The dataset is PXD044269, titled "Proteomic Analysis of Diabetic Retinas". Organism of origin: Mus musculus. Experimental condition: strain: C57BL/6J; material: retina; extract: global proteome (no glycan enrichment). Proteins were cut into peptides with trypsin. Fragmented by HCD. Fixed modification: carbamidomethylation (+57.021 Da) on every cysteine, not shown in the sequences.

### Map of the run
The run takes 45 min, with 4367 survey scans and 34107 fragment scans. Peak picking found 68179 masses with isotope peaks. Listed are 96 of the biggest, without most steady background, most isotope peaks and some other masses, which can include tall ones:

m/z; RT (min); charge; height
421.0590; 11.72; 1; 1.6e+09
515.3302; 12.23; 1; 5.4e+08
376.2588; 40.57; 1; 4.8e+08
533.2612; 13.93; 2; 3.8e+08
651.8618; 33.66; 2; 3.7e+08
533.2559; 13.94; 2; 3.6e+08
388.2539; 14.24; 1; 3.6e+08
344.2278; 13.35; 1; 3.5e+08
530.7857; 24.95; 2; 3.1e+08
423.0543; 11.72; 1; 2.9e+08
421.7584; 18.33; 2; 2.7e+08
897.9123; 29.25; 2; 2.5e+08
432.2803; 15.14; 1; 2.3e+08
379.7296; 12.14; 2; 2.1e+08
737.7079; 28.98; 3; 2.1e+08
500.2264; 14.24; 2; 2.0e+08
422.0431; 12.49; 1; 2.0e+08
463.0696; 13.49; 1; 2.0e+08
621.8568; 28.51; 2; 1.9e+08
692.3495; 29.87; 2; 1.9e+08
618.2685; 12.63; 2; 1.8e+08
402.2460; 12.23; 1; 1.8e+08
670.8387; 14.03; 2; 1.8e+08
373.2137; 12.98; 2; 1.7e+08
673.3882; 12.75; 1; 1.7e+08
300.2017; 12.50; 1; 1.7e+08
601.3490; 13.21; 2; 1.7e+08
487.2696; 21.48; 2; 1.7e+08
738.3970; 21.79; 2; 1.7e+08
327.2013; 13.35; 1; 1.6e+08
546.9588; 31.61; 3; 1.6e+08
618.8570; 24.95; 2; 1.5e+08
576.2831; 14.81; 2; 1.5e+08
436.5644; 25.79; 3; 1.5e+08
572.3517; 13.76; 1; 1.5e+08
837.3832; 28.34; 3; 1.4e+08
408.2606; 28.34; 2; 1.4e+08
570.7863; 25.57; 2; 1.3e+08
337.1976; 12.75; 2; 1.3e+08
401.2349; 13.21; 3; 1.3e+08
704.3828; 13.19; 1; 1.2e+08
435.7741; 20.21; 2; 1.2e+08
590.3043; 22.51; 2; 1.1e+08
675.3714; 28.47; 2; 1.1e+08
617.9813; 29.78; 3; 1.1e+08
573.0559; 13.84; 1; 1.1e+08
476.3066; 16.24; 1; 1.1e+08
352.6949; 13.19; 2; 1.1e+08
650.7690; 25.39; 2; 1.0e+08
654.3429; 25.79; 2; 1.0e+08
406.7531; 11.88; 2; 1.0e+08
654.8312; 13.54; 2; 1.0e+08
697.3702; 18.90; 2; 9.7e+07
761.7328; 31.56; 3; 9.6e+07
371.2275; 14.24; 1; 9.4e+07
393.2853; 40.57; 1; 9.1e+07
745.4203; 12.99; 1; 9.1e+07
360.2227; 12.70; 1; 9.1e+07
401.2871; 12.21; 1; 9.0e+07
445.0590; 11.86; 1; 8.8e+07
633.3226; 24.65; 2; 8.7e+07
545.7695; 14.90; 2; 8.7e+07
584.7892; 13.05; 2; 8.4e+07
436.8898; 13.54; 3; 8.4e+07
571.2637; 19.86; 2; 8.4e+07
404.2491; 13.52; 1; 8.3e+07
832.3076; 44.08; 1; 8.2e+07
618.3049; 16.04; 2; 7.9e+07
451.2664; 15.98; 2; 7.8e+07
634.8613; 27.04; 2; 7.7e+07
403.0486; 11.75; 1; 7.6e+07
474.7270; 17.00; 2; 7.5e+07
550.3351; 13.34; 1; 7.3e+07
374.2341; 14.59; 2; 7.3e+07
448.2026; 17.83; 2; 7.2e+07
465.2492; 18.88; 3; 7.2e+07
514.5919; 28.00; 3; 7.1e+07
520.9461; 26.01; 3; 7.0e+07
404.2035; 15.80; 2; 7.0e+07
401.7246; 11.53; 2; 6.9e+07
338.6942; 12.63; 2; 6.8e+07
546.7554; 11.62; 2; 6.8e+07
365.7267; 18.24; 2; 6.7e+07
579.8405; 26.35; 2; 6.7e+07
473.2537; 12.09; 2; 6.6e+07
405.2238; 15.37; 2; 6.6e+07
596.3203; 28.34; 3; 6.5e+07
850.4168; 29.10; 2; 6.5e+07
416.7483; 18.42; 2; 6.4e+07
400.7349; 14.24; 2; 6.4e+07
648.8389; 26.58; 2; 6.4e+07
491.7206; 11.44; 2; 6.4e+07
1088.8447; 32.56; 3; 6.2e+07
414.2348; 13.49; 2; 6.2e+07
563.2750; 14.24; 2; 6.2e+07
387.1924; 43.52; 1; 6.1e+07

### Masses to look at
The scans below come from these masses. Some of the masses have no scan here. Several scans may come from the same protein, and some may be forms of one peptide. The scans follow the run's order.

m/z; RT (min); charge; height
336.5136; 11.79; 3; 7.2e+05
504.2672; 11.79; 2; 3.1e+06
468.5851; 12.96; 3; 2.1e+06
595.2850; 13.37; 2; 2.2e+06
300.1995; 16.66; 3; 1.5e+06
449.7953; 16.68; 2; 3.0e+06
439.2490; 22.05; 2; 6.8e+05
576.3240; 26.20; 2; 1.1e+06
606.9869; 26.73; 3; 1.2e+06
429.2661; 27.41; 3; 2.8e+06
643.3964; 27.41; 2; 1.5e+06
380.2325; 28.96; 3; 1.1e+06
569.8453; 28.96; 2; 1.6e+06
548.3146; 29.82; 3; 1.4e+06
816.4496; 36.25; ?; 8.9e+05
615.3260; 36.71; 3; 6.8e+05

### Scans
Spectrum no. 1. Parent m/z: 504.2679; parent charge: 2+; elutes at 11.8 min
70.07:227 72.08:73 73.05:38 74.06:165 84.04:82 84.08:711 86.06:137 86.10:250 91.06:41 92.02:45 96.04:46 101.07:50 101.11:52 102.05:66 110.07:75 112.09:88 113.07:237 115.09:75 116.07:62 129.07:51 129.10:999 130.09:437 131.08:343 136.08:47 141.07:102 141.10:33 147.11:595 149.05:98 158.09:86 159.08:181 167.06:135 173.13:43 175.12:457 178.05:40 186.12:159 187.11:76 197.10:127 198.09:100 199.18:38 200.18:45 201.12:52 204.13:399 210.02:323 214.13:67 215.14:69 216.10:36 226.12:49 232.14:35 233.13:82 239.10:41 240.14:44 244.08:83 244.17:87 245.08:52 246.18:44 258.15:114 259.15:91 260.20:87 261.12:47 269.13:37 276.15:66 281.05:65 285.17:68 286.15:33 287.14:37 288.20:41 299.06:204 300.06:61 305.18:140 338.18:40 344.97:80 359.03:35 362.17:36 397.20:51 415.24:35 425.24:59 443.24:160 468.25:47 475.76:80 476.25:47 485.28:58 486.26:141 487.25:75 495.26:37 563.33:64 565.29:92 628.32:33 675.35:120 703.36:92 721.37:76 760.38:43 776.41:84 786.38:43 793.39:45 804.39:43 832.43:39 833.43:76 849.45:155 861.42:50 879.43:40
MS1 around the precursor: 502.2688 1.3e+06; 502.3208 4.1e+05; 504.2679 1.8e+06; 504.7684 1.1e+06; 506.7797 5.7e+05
Fragment assignments:
m/z 147.11: y1 +K
m/z 204.13: y2 +G
m/z 305.18: y3 +T
m/z 468.25: y4 +Y
m/z 565.29: y5 +P
m/z 849.45: y8 +GAR
m/z 425.24: y8 2+
m/z 475.76: y9 2+ +T
m/z 159.08: b2 +GT
m/z 216.10: b3 +G
m/z 287.14: b4 +A
m/z 443.24: b5 +R
m/z 703.36: b7 +PY
m/z 804.39: b8 +T
m/z 861.42: b9 +G
m/z 129.10: y1-H2O
m/z 130.09: y1-NH3
m/z 186.12: y2-H2O
m/z 187.11: y2-NH3
m/z 832.43: y8-NH3
m/z 141.07: b2-H2O
m/z 198.09: b3-H2O
m/z 269.13: b4-H2O
m/z 786.38: b8-H2O
m/z 131.08: a2
m/z 833.43: a9
m/z 495.26: precursor-H2O 2+
m/z 285.17: internal GAR
m/z 362.17: internal PYT
m/z 70.07: imm(P)
m/z 74.06: imm(T)
m/z 84.08: imm(K-NH3)
m/z 101.11: imm(K)
m/z 112.09: imm(R-NH3)
m/z 136.08: imm(Y)
Peptide call: GTGARPYTGK [99%]

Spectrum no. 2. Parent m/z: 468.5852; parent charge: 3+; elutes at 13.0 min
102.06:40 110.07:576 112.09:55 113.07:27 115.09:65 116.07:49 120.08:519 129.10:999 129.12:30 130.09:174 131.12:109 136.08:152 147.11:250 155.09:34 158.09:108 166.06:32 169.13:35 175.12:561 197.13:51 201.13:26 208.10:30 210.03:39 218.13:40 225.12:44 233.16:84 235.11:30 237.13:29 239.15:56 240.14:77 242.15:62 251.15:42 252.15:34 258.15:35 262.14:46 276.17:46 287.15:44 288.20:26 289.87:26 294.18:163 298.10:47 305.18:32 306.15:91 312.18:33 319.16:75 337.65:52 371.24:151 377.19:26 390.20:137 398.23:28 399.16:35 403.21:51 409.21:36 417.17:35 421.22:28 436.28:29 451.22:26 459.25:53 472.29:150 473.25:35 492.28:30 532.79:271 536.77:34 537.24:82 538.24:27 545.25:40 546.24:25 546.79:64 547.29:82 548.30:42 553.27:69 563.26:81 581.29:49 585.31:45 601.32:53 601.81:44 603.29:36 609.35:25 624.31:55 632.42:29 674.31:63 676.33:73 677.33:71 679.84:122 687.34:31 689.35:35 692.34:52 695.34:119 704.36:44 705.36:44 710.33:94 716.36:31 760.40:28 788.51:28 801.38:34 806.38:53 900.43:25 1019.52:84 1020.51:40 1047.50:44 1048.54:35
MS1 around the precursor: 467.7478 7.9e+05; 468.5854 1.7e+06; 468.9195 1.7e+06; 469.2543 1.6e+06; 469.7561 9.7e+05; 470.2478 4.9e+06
Fragment assignments: none made
Peptide call: no reliable match
A peptide near this m/z would explain some peaks: LQAAYAGDK, 2+, precursor 468.74. Ions: y1 147.11, b2 242.15, y2 262.14, y3 319.16, y4 390.20, b5 547.29, y5 553.27, y7 695.34

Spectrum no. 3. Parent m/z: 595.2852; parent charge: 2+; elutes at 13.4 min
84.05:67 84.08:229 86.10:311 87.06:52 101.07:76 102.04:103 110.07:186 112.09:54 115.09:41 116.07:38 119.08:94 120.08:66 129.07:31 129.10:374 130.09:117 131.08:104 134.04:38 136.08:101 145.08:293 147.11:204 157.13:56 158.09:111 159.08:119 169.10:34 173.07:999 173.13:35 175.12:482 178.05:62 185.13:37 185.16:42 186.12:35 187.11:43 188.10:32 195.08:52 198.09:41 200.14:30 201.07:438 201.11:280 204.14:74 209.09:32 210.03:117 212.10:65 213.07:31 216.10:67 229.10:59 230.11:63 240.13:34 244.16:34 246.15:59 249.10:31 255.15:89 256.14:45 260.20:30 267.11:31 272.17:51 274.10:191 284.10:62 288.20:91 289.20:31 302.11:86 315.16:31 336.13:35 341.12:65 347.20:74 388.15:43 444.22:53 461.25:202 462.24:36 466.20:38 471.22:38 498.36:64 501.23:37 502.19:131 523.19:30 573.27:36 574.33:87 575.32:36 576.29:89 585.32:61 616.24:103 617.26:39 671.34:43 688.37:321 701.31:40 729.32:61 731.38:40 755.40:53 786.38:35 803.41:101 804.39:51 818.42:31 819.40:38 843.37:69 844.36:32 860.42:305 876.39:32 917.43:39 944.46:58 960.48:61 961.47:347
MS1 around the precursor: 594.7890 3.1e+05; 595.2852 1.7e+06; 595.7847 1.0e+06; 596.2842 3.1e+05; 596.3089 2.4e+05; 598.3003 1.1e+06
Fragment assignments: none made
Peptide call: none found

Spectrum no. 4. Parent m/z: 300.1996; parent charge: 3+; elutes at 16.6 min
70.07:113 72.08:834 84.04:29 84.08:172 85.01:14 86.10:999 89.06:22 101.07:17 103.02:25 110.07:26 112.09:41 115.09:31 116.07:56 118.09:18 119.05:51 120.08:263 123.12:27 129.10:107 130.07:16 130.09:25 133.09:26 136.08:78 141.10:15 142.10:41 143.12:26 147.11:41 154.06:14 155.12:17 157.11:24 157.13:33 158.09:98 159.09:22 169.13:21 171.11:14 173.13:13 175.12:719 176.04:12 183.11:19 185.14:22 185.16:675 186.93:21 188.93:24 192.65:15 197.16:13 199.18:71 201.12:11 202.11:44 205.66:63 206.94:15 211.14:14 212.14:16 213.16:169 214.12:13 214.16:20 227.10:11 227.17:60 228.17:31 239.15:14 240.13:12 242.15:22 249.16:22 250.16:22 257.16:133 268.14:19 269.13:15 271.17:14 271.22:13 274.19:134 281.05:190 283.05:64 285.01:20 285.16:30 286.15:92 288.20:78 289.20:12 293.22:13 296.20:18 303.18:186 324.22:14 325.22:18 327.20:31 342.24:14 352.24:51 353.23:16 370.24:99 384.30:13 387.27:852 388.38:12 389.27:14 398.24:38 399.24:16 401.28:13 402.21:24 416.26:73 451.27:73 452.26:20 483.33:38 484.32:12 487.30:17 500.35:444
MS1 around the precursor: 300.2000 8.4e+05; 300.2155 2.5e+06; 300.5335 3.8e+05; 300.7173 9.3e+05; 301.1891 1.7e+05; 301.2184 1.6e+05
Fragment assignments:
m/z 175.12: y1 +R
m/z 288.20: y2 +L
m/z 416.26: y3 +Q
m/z 487.30: y4 +A
m/z 228.17: b2 +KV
m/z 483.33: b5 +ALA
m/z 157.11: y1-H2O
m/z 158.09: y1-NH3
m/z 399.24: y3-NH3
m/z 211.14: b2-NH3
m/z 141.10: b3-H2O 2+
m/z 72.08: imm(V)
m/z 84.04: imm(Q-NH3)
m/z 84.08: imm(K-NH3)
m/z 86.10: imm(L/I)
m/z 101.07: imm(Q)
m/z 112.09: imm(R-NH3)
Peptide call: KVALAQLR [70%]

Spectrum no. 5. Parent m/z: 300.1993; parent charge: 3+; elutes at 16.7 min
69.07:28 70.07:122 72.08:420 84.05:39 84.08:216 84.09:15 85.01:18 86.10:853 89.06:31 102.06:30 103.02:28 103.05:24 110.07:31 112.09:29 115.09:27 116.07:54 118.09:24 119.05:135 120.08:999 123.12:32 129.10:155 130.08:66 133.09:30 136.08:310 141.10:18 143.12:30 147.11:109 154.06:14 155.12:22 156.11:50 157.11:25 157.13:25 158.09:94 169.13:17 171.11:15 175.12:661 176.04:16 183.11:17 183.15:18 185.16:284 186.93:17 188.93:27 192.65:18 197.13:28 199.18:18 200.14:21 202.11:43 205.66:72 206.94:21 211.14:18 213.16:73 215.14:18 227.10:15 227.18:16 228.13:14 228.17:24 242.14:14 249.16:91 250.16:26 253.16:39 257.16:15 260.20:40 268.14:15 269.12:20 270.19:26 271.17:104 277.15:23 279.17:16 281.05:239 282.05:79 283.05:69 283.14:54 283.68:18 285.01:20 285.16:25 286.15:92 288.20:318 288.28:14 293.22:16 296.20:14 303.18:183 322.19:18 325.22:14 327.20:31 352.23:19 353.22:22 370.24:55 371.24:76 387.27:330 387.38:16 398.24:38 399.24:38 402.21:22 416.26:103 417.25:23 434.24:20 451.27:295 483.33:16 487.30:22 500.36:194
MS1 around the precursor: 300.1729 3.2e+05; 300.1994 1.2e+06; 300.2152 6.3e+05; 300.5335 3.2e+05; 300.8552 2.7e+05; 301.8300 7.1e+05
Fragment assignments:
m/z 175.12: y1 +R
m/z 288.20: y2 +L
m/z 416.26: y3 +Q
m/z 487.30: y4 +A
m/z 228.17: b2 +KV
m/z 483.33: b5 +ALA
m/z 157.11: y1-H2O
m/z 158.09: y1-NH3
m/z 270.19: y2-H2O
m/z 399.24: y3-NH3
m/z 211.14: b2-NH3
m/z 141.10: b3-H2O 2+
m/z 72.08: imm(V)
m/z 84.05: imm(Q-NH3)
m/z 84.08: imm(K-NH3)
m/z 86.10: imm(L/I)
m/z 112.09: imm(R-NH3)
Peptide call: KVALAQLR [95%]

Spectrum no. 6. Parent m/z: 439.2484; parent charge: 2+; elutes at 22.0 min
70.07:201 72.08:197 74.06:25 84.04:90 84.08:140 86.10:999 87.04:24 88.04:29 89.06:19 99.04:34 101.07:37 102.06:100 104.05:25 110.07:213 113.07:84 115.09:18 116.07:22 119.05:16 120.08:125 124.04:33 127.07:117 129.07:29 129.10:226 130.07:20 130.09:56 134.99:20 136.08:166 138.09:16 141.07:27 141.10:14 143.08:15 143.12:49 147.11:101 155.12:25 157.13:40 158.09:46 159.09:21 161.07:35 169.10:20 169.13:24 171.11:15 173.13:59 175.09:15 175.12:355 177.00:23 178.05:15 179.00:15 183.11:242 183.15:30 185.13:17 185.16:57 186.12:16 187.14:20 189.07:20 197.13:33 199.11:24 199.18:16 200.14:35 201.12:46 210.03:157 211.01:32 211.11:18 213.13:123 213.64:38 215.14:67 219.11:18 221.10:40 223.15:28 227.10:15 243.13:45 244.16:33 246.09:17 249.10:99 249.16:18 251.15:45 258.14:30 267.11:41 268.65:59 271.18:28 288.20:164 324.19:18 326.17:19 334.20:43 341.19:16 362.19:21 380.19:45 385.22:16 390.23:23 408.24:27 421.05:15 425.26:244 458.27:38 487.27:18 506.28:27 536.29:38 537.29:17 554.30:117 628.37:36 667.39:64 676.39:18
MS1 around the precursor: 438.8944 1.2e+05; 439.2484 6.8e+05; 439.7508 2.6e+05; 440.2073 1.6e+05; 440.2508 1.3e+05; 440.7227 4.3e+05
Fragment assignments:
m/z 175.12: y1 +R
m/z 288.20: y2 +I
m/z 425.26: y3 +H
m/z 554.30: y4 +E
m/z 667.39: y5 +L
m/z 334.20: y5 2+
m/z 211.11: b2 +[Gln->pyro-Glu]-QV
m/z 324.19: b3 +L
m/z 158.09: y1-NH3
m/z 271.18: y2-NH3
m/z 408.24: y3-NH3
m/z 536.29: y4-H2O
m/z 268.65: y4-H2O 2+
m/z 84.04: a1
m/z 183.11: a2
m/z 215.14: internal LE-CO
m/z 223.15: internal HI-CO
m/z 243.13: internal LE
m/z 249.10: internal EH-H2O
m/z 251.15: internal HI
m/z 267.11: internal EH
m/z 380.19: internal LEH
m/z 72.08: imm(V)
m/z 86.10: imm(L/I)
m/z 101.07: imm(Q)
m/z 102.06: imm(E)
m/z 110.07: imm(H)
Peptide call: [Gln->pyro-Glu]-QVLEHIR [98%]

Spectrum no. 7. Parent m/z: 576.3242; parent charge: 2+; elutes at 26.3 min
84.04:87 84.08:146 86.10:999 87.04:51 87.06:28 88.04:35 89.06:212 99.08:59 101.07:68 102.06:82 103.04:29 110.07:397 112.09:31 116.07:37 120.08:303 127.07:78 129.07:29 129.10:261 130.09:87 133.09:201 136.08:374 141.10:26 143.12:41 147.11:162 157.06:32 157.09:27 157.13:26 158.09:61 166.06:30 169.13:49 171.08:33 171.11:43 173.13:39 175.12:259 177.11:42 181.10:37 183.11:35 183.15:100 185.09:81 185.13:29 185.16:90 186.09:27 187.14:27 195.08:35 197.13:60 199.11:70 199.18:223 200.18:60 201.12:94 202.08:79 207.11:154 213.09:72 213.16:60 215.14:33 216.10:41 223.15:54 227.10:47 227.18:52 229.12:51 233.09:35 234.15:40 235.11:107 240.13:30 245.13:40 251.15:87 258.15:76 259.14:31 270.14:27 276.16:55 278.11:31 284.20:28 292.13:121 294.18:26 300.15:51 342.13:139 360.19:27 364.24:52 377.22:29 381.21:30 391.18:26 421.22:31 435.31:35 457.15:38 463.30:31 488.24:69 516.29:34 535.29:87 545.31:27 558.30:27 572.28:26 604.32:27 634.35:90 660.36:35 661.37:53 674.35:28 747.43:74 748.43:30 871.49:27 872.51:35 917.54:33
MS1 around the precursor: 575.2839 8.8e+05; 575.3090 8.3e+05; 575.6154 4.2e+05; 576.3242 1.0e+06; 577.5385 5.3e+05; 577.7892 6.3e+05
Fragment assignments:
m/z 175.12: y1 +R
m/z 535.29: y5
m/z 634.35: y6 +V
m/z 747.43: y7 +L
m/z 917.54: y9 +GL
m/z 235.11: b2 +AY
m/z 292.13: b3 +G
m/z 158.09: y1-NH3
m/z 245.13: y2-NH3
m/z 259.14: y5-H2O 2+
m/z 207.11: a2
m/z 284.20: internal GLL
m/z 86.10: imm(L/I)
m/z 112.09: imm(R-NH3)
m/z 136.08: imm(Y)
Peptide call: AYGLLVATTSR [99%]

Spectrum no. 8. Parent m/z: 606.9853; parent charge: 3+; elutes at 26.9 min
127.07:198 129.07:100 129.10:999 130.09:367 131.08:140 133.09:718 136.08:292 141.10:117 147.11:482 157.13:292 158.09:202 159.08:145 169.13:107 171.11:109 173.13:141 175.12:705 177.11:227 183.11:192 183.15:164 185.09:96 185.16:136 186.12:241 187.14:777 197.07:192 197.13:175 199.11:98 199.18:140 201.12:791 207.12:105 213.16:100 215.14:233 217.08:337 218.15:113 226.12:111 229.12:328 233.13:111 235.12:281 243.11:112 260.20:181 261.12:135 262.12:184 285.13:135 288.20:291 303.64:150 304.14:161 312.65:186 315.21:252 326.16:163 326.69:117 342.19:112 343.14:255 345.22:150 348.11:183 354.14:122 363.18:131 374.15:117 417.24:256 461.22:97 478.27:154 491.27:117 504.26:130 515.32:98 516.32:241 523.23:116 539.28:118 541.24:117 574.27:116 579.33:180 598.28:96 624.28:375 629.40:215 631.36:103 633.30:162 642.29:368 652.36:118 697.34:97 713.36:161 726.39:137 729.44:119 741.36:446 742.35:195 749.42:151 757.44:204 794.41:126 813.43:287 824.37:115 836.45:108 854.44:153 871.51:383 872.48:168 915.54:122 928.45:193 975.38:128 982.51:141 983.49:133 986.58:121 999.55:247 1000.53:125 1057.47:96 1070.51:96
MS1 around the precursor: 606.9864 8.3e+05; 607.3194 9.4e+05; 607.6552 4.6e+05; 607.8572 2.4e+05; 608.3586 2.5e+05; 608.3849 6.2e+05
Fragment assignments:
m/z 147.11: y1 +K
m/z 218.15: y2 +A
m/z 315.21: y3 +P
m/z 515.32: y5 +SL
m/z 326.69: y6 2+ +H
m/z 749.42: y7 +P
m/z 836.45: y8 +S
m/z 541.24: b5
m/z 642.29: b6 +T
m/z 741.36: b7 +V
m/z 854.44: b8 +L
m/z 983.49: b9 +E
m/z 1070.51: b10 +S
m/z 129.10: y1-H2O
m/z 130.09: y1-NH3
m/z 201.12: y2-NH3
m/z 183.11: b2-CH4SO
m/z 343.14: b3-H2O
m/z 523.23: b5-H2O
m/z 624.28: b6-H2O
m/z 713.36: a7
Peptide call: M[Oxidation]VNPT[Dehydrated]TVLESPHSLPAK [50%]; M[Oxidation]VNPTT[Dehydrated]VLESPHSLPAK [15%]; M[Oxidation]VNPTTVLE[Dehydrated]SPHSLPAK [5%]
The peaks do not settle the modification site.

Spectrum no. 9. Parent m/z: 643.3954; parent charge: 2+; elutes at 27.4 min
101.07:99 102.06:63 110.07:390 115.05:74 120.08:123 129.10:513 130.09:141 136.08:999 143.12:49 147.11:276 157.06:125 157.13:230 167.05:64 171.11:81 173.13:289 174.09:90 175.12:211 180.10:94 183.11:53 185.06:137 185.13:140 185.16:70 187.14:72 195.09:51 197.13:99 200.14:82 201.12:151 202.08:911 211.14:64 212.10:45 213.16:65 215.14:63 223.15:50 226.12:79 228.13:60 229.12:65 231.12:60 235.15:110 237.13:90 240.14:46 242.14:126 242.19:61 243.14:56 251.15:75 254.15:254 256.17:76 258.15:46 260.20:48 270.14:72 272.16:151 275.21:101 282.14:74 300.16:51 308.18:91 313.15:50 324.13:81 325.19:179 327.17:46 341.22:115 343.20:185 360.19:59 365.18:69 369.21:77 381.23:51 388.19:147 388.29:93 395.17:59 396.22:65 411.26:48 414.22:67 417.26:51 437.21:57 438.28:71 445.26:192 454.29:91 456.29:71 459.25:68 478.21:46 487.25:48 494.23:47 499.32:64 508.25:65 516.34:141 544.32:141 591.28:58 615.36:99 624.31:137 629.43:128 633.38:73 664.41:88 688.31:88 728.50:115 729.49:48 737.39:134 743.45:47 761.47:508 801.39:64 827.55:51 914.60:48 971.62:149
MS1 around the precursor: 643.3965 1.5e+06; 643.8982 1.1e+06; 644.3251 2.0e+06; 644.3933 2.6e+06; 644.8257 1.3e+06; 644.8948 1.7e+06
Fragment assignments:
m/z 147.11: y1 +K
m/z 275.21: y2 +K
m/z 388.29: y3 +L
m/z 516.34: y4 +Q
m/z 629.43: y5 +L
m/z 728.50: y6 +V
m/z 914.60: y8 +SV
m/z 971.62: y9 +G
m/z 202.08: b2 +SN
m/z 129.10: y1-H2O
m/z 130.09: y1-NH3
m/z 499.32: y4-NH3
m/z 185.06: b2-NH3
m/z 174.09: a2
m/z 101.07: imm(Q)
Peptide call: SNLGSVVLQLKK [99%]

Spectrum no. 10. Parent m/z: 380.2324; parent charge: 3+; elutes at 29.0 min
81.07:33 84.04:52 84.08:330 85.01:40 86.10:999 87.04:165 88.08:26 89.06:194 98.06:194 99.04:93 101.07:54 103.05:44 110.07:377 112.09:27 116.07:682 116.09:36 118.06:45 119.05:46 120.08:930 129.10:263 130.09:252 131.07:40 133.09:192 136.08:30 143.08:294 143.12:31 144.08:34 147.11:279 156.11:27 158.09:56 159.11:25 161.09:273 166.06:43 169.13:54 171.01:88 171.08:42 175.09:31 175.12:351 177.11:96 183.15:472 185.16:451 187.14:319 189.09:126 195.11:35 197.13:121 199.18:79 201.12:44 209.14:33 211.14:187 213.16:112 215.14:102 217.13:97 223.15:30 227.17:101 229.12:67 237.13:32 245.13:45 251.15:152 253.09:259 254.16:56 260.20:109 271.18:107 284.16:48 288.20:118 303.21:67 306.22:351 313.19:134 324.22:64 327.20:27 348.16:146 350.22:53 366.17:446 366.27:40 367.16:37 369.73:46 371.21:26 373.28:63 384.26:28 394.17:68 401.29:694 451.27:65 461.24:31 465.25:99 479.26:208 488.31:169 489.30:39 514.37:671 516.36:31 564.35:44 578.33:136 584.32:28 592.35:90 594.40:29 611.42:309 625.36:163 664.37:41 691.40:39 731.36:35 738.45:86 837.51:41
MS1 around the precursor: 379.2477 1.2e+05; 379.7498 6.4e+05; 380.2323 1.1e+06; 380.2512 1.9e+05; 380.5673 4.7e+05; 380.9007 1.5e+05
Fragment assignments:
m/z 147.11: y1 +K
m/z 260.20: y2 +L
m/z 373.28: y3 +L
m/z 187.14: y3 2+
m/z 488.31: y4 +D
m/z 625.36: y5 +H
m/z 313.19: y5 2+
m/z 738.45: y6 +L
m/z 369.73: y6 2+
m/z 837.51: y7 +V
m/z 189.09: b2 +ST
m/z 129.10: y1-H2O
m/z 130.09: y1-NH3
m/z 171.08: b2-H2O
m/z 284.16: b3-H2O
m/z 161.09: a2
m/z 350.22: internal VLH
m/z 366.17: internal LHD
m/z 479.26: internal LHDL
m/z 84.08: imm(K-NH3)
m/z 86.10: imm(L/I)
m/z 110.07: imm(H)
Peptide call: STLVLHDLLK [99%]

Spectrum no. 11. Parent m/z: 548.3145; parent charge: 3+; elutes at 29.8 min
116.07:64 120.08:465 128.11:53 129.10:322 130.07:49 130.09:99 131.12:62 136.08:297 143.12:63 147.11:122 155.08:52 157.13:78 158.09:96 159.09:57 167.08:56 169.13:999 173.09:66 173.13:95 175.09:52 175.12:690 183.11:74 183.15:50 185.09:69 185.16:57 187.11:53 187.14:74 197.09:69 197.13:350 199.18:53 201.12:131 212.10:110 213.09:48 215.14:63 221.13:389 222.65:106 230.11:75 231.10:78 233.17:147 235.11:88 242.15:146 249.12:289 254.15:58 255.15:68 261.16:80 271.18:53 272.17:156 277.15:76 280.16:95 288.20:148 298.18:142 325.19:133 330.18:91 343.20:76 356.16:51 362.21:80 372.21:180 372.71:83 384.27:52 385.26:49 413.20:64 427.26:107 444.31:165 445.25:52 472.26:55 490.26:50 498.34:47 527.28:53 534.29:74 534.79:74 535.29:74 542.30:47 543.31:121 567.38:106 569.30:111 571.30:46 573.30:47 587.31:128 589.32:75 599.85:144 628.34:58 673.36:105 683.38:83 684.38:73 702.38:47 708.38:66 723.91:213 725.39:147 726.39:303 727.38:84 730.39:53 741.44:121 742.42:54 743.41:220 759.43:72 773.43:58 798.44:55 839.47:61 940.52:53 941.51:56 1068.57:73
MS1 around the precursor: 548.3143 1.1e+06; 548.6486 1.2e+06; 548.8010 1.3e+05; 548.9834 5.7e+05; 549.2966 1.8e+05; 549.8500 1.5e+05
Fragment assignments:
m/z 175.12: y1 +R
m/z 444.31: y3 +LR
m/z 222.65: y3 2+
m/z 280.16: y4 2+ +D
m/z 743.41: y6 +PS
m/z 372.21: y6 2+
m/z 543.31: y9 2+ +QTL
m/z 599.85: y10 2+ +I
m/z 723.91: y12 2+ +TF
m/z 773.43: y13 2+ +V
m/z 197.13: b2 +PV
m/z 298.18: b3 +T
m/z 445.25: b4 +F
m/z 158.09: y1-NH3
m/z 725.39: y6-H2O
m/z 726.39: y6-NH3
m/z 839.47: y7-NH3
m/z 940.52: y8-NH3
m/z 1068.57: y9-NH3
m/z 534.29: y9-H2O 2+
m/z 534.79: y9-NH3 2+
m/z 169.13: a2
m/z 542.30: precursor-H2O 3+
m/z 167.08: internal PS-H2O
m/z 173.13: internal VT-CO
m/z 183.11: internal VT-H2O
m/z 185.09: internal PS
m/z 187.14: internal TL-CO
m/z 201.12: internal VT
m/z 212.10: internal QT-H2O
m/z 215.14: internal TL
m/z 230.11: internal QT
m/z 233.17: internal FI-CO
m/z 242.15: internal IQ
m/z 261.16: internal FI
m/z 325.19: internal IQT-H2O
m/z 343.20: internal IQT
m/z 362.21: internal TFI
m/z 490.26: internal TFIQ
m/z 569.30: internal PSDLR
m/z 120.08: imm(F)
m/z 941.51: y8-NH3 iso1
Peptide call: PVTFIQTLPSDLRR [99%]

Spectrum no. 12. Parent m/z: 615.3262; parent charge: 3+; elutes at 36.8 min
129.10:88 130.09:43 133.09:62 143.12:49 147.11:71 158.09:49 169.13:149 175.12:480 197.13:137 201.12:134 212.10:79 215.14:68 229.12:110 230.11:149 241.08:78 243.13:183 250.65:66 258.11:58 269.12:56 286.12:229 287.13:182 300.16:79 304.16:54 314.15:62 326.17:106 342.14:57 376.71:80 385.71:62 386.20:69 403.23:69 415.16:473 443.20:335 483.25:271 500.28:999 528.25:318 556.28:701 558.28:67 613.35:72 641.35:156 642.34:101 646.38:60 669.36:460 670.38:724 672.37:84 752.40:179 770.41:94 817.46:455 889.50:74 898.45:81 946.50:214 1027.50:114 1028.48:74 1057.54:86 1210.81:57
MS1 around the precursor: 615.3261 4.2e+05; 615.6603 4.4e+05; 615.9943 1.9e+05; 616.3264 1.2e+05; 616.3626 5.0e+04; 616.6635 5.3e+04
Fragment assignments:
m/z 175.12: y1 +R
m/z 304.16: y2 +E
m/z 403.23: y3 +V
m/z 500.28: y4 +P
m/z 250.65: y4 2+
m/z 670.38: y6 +GI
m/z 817.46: y7 +F
m/z 946.50: y8 +E
m/z 443.20: b4
m/z 556.28: b5 +L
m/z 669.36: b6 +L
m/z 770.41: b7 +T
m/z 1027.50: b9 +QE
m/z 158.09: y1-NH3
m/z 287.13: y2-NH3
m/z 386.20: y3-NH3
m/z 483.25: y4-NH3
m/z 1057.54: y9-NH3
m/z 314.15: b3-H2O
m/z 752.40: b7-H2O
m/z 169.13: internal PV-CO
m/z 197.13: internal PV
m/z 201.12: internal VE-CO
m/z 212.10: internal TQ-H2O
m/z 229.12: internal VE
m/z 230.11: internal TQ
m/z 326.17: internal PVE
Peptide call: M[Oxidation]ALE[Dehydrated]LLTQEFGIPVER [75%]

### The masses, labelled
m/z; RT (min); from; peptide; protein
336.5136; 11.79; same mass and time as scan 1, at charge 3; GTGARPYTGK; Aars1
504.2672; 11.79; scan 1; GTGARPYTGK; Aars1
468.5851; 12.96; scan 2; unlabelled; -
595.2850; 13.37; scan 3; unlabelled; -
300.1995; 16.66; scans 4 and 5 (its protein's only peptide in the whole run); KVALAQLR; Cchcr1 (rests on one peptide)
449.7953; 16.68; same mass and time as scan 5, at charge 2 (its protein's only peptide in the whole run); KVALAQLR; Cchcr1 (rests on one peptide)
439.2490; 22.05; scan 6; [Gln->pyro-Glu]-QVLEHIR; Rps6ka5
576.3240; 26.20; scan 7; AYGLLVATTSR; Nrxn3
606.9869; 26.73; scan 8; M[Oxidation]VNPT[Dehydrated]TVLESPHSLPAK (uncertain); Huwe1, if the peptide is right
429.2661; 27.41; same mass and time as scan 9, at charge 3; SNLGSVVLQLKK; Dhx15
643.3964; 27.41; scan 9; SNLGSVVLQLKK; Dhx15
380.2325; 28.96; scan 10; STLVLHDLLK; Abr (or a close relative)
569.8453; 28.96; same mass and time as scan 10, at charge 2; STLVLHDLLK; Abr (or a close relative)
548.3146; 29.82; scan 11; PVTFIQTLPSDLRR; Huwe1
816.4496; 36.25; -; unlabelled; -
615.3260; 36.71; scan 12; M[Oxidation]ALE[Dehydrated]LLTQEFGIPVER (uncertain); Aars1, if the peptide is right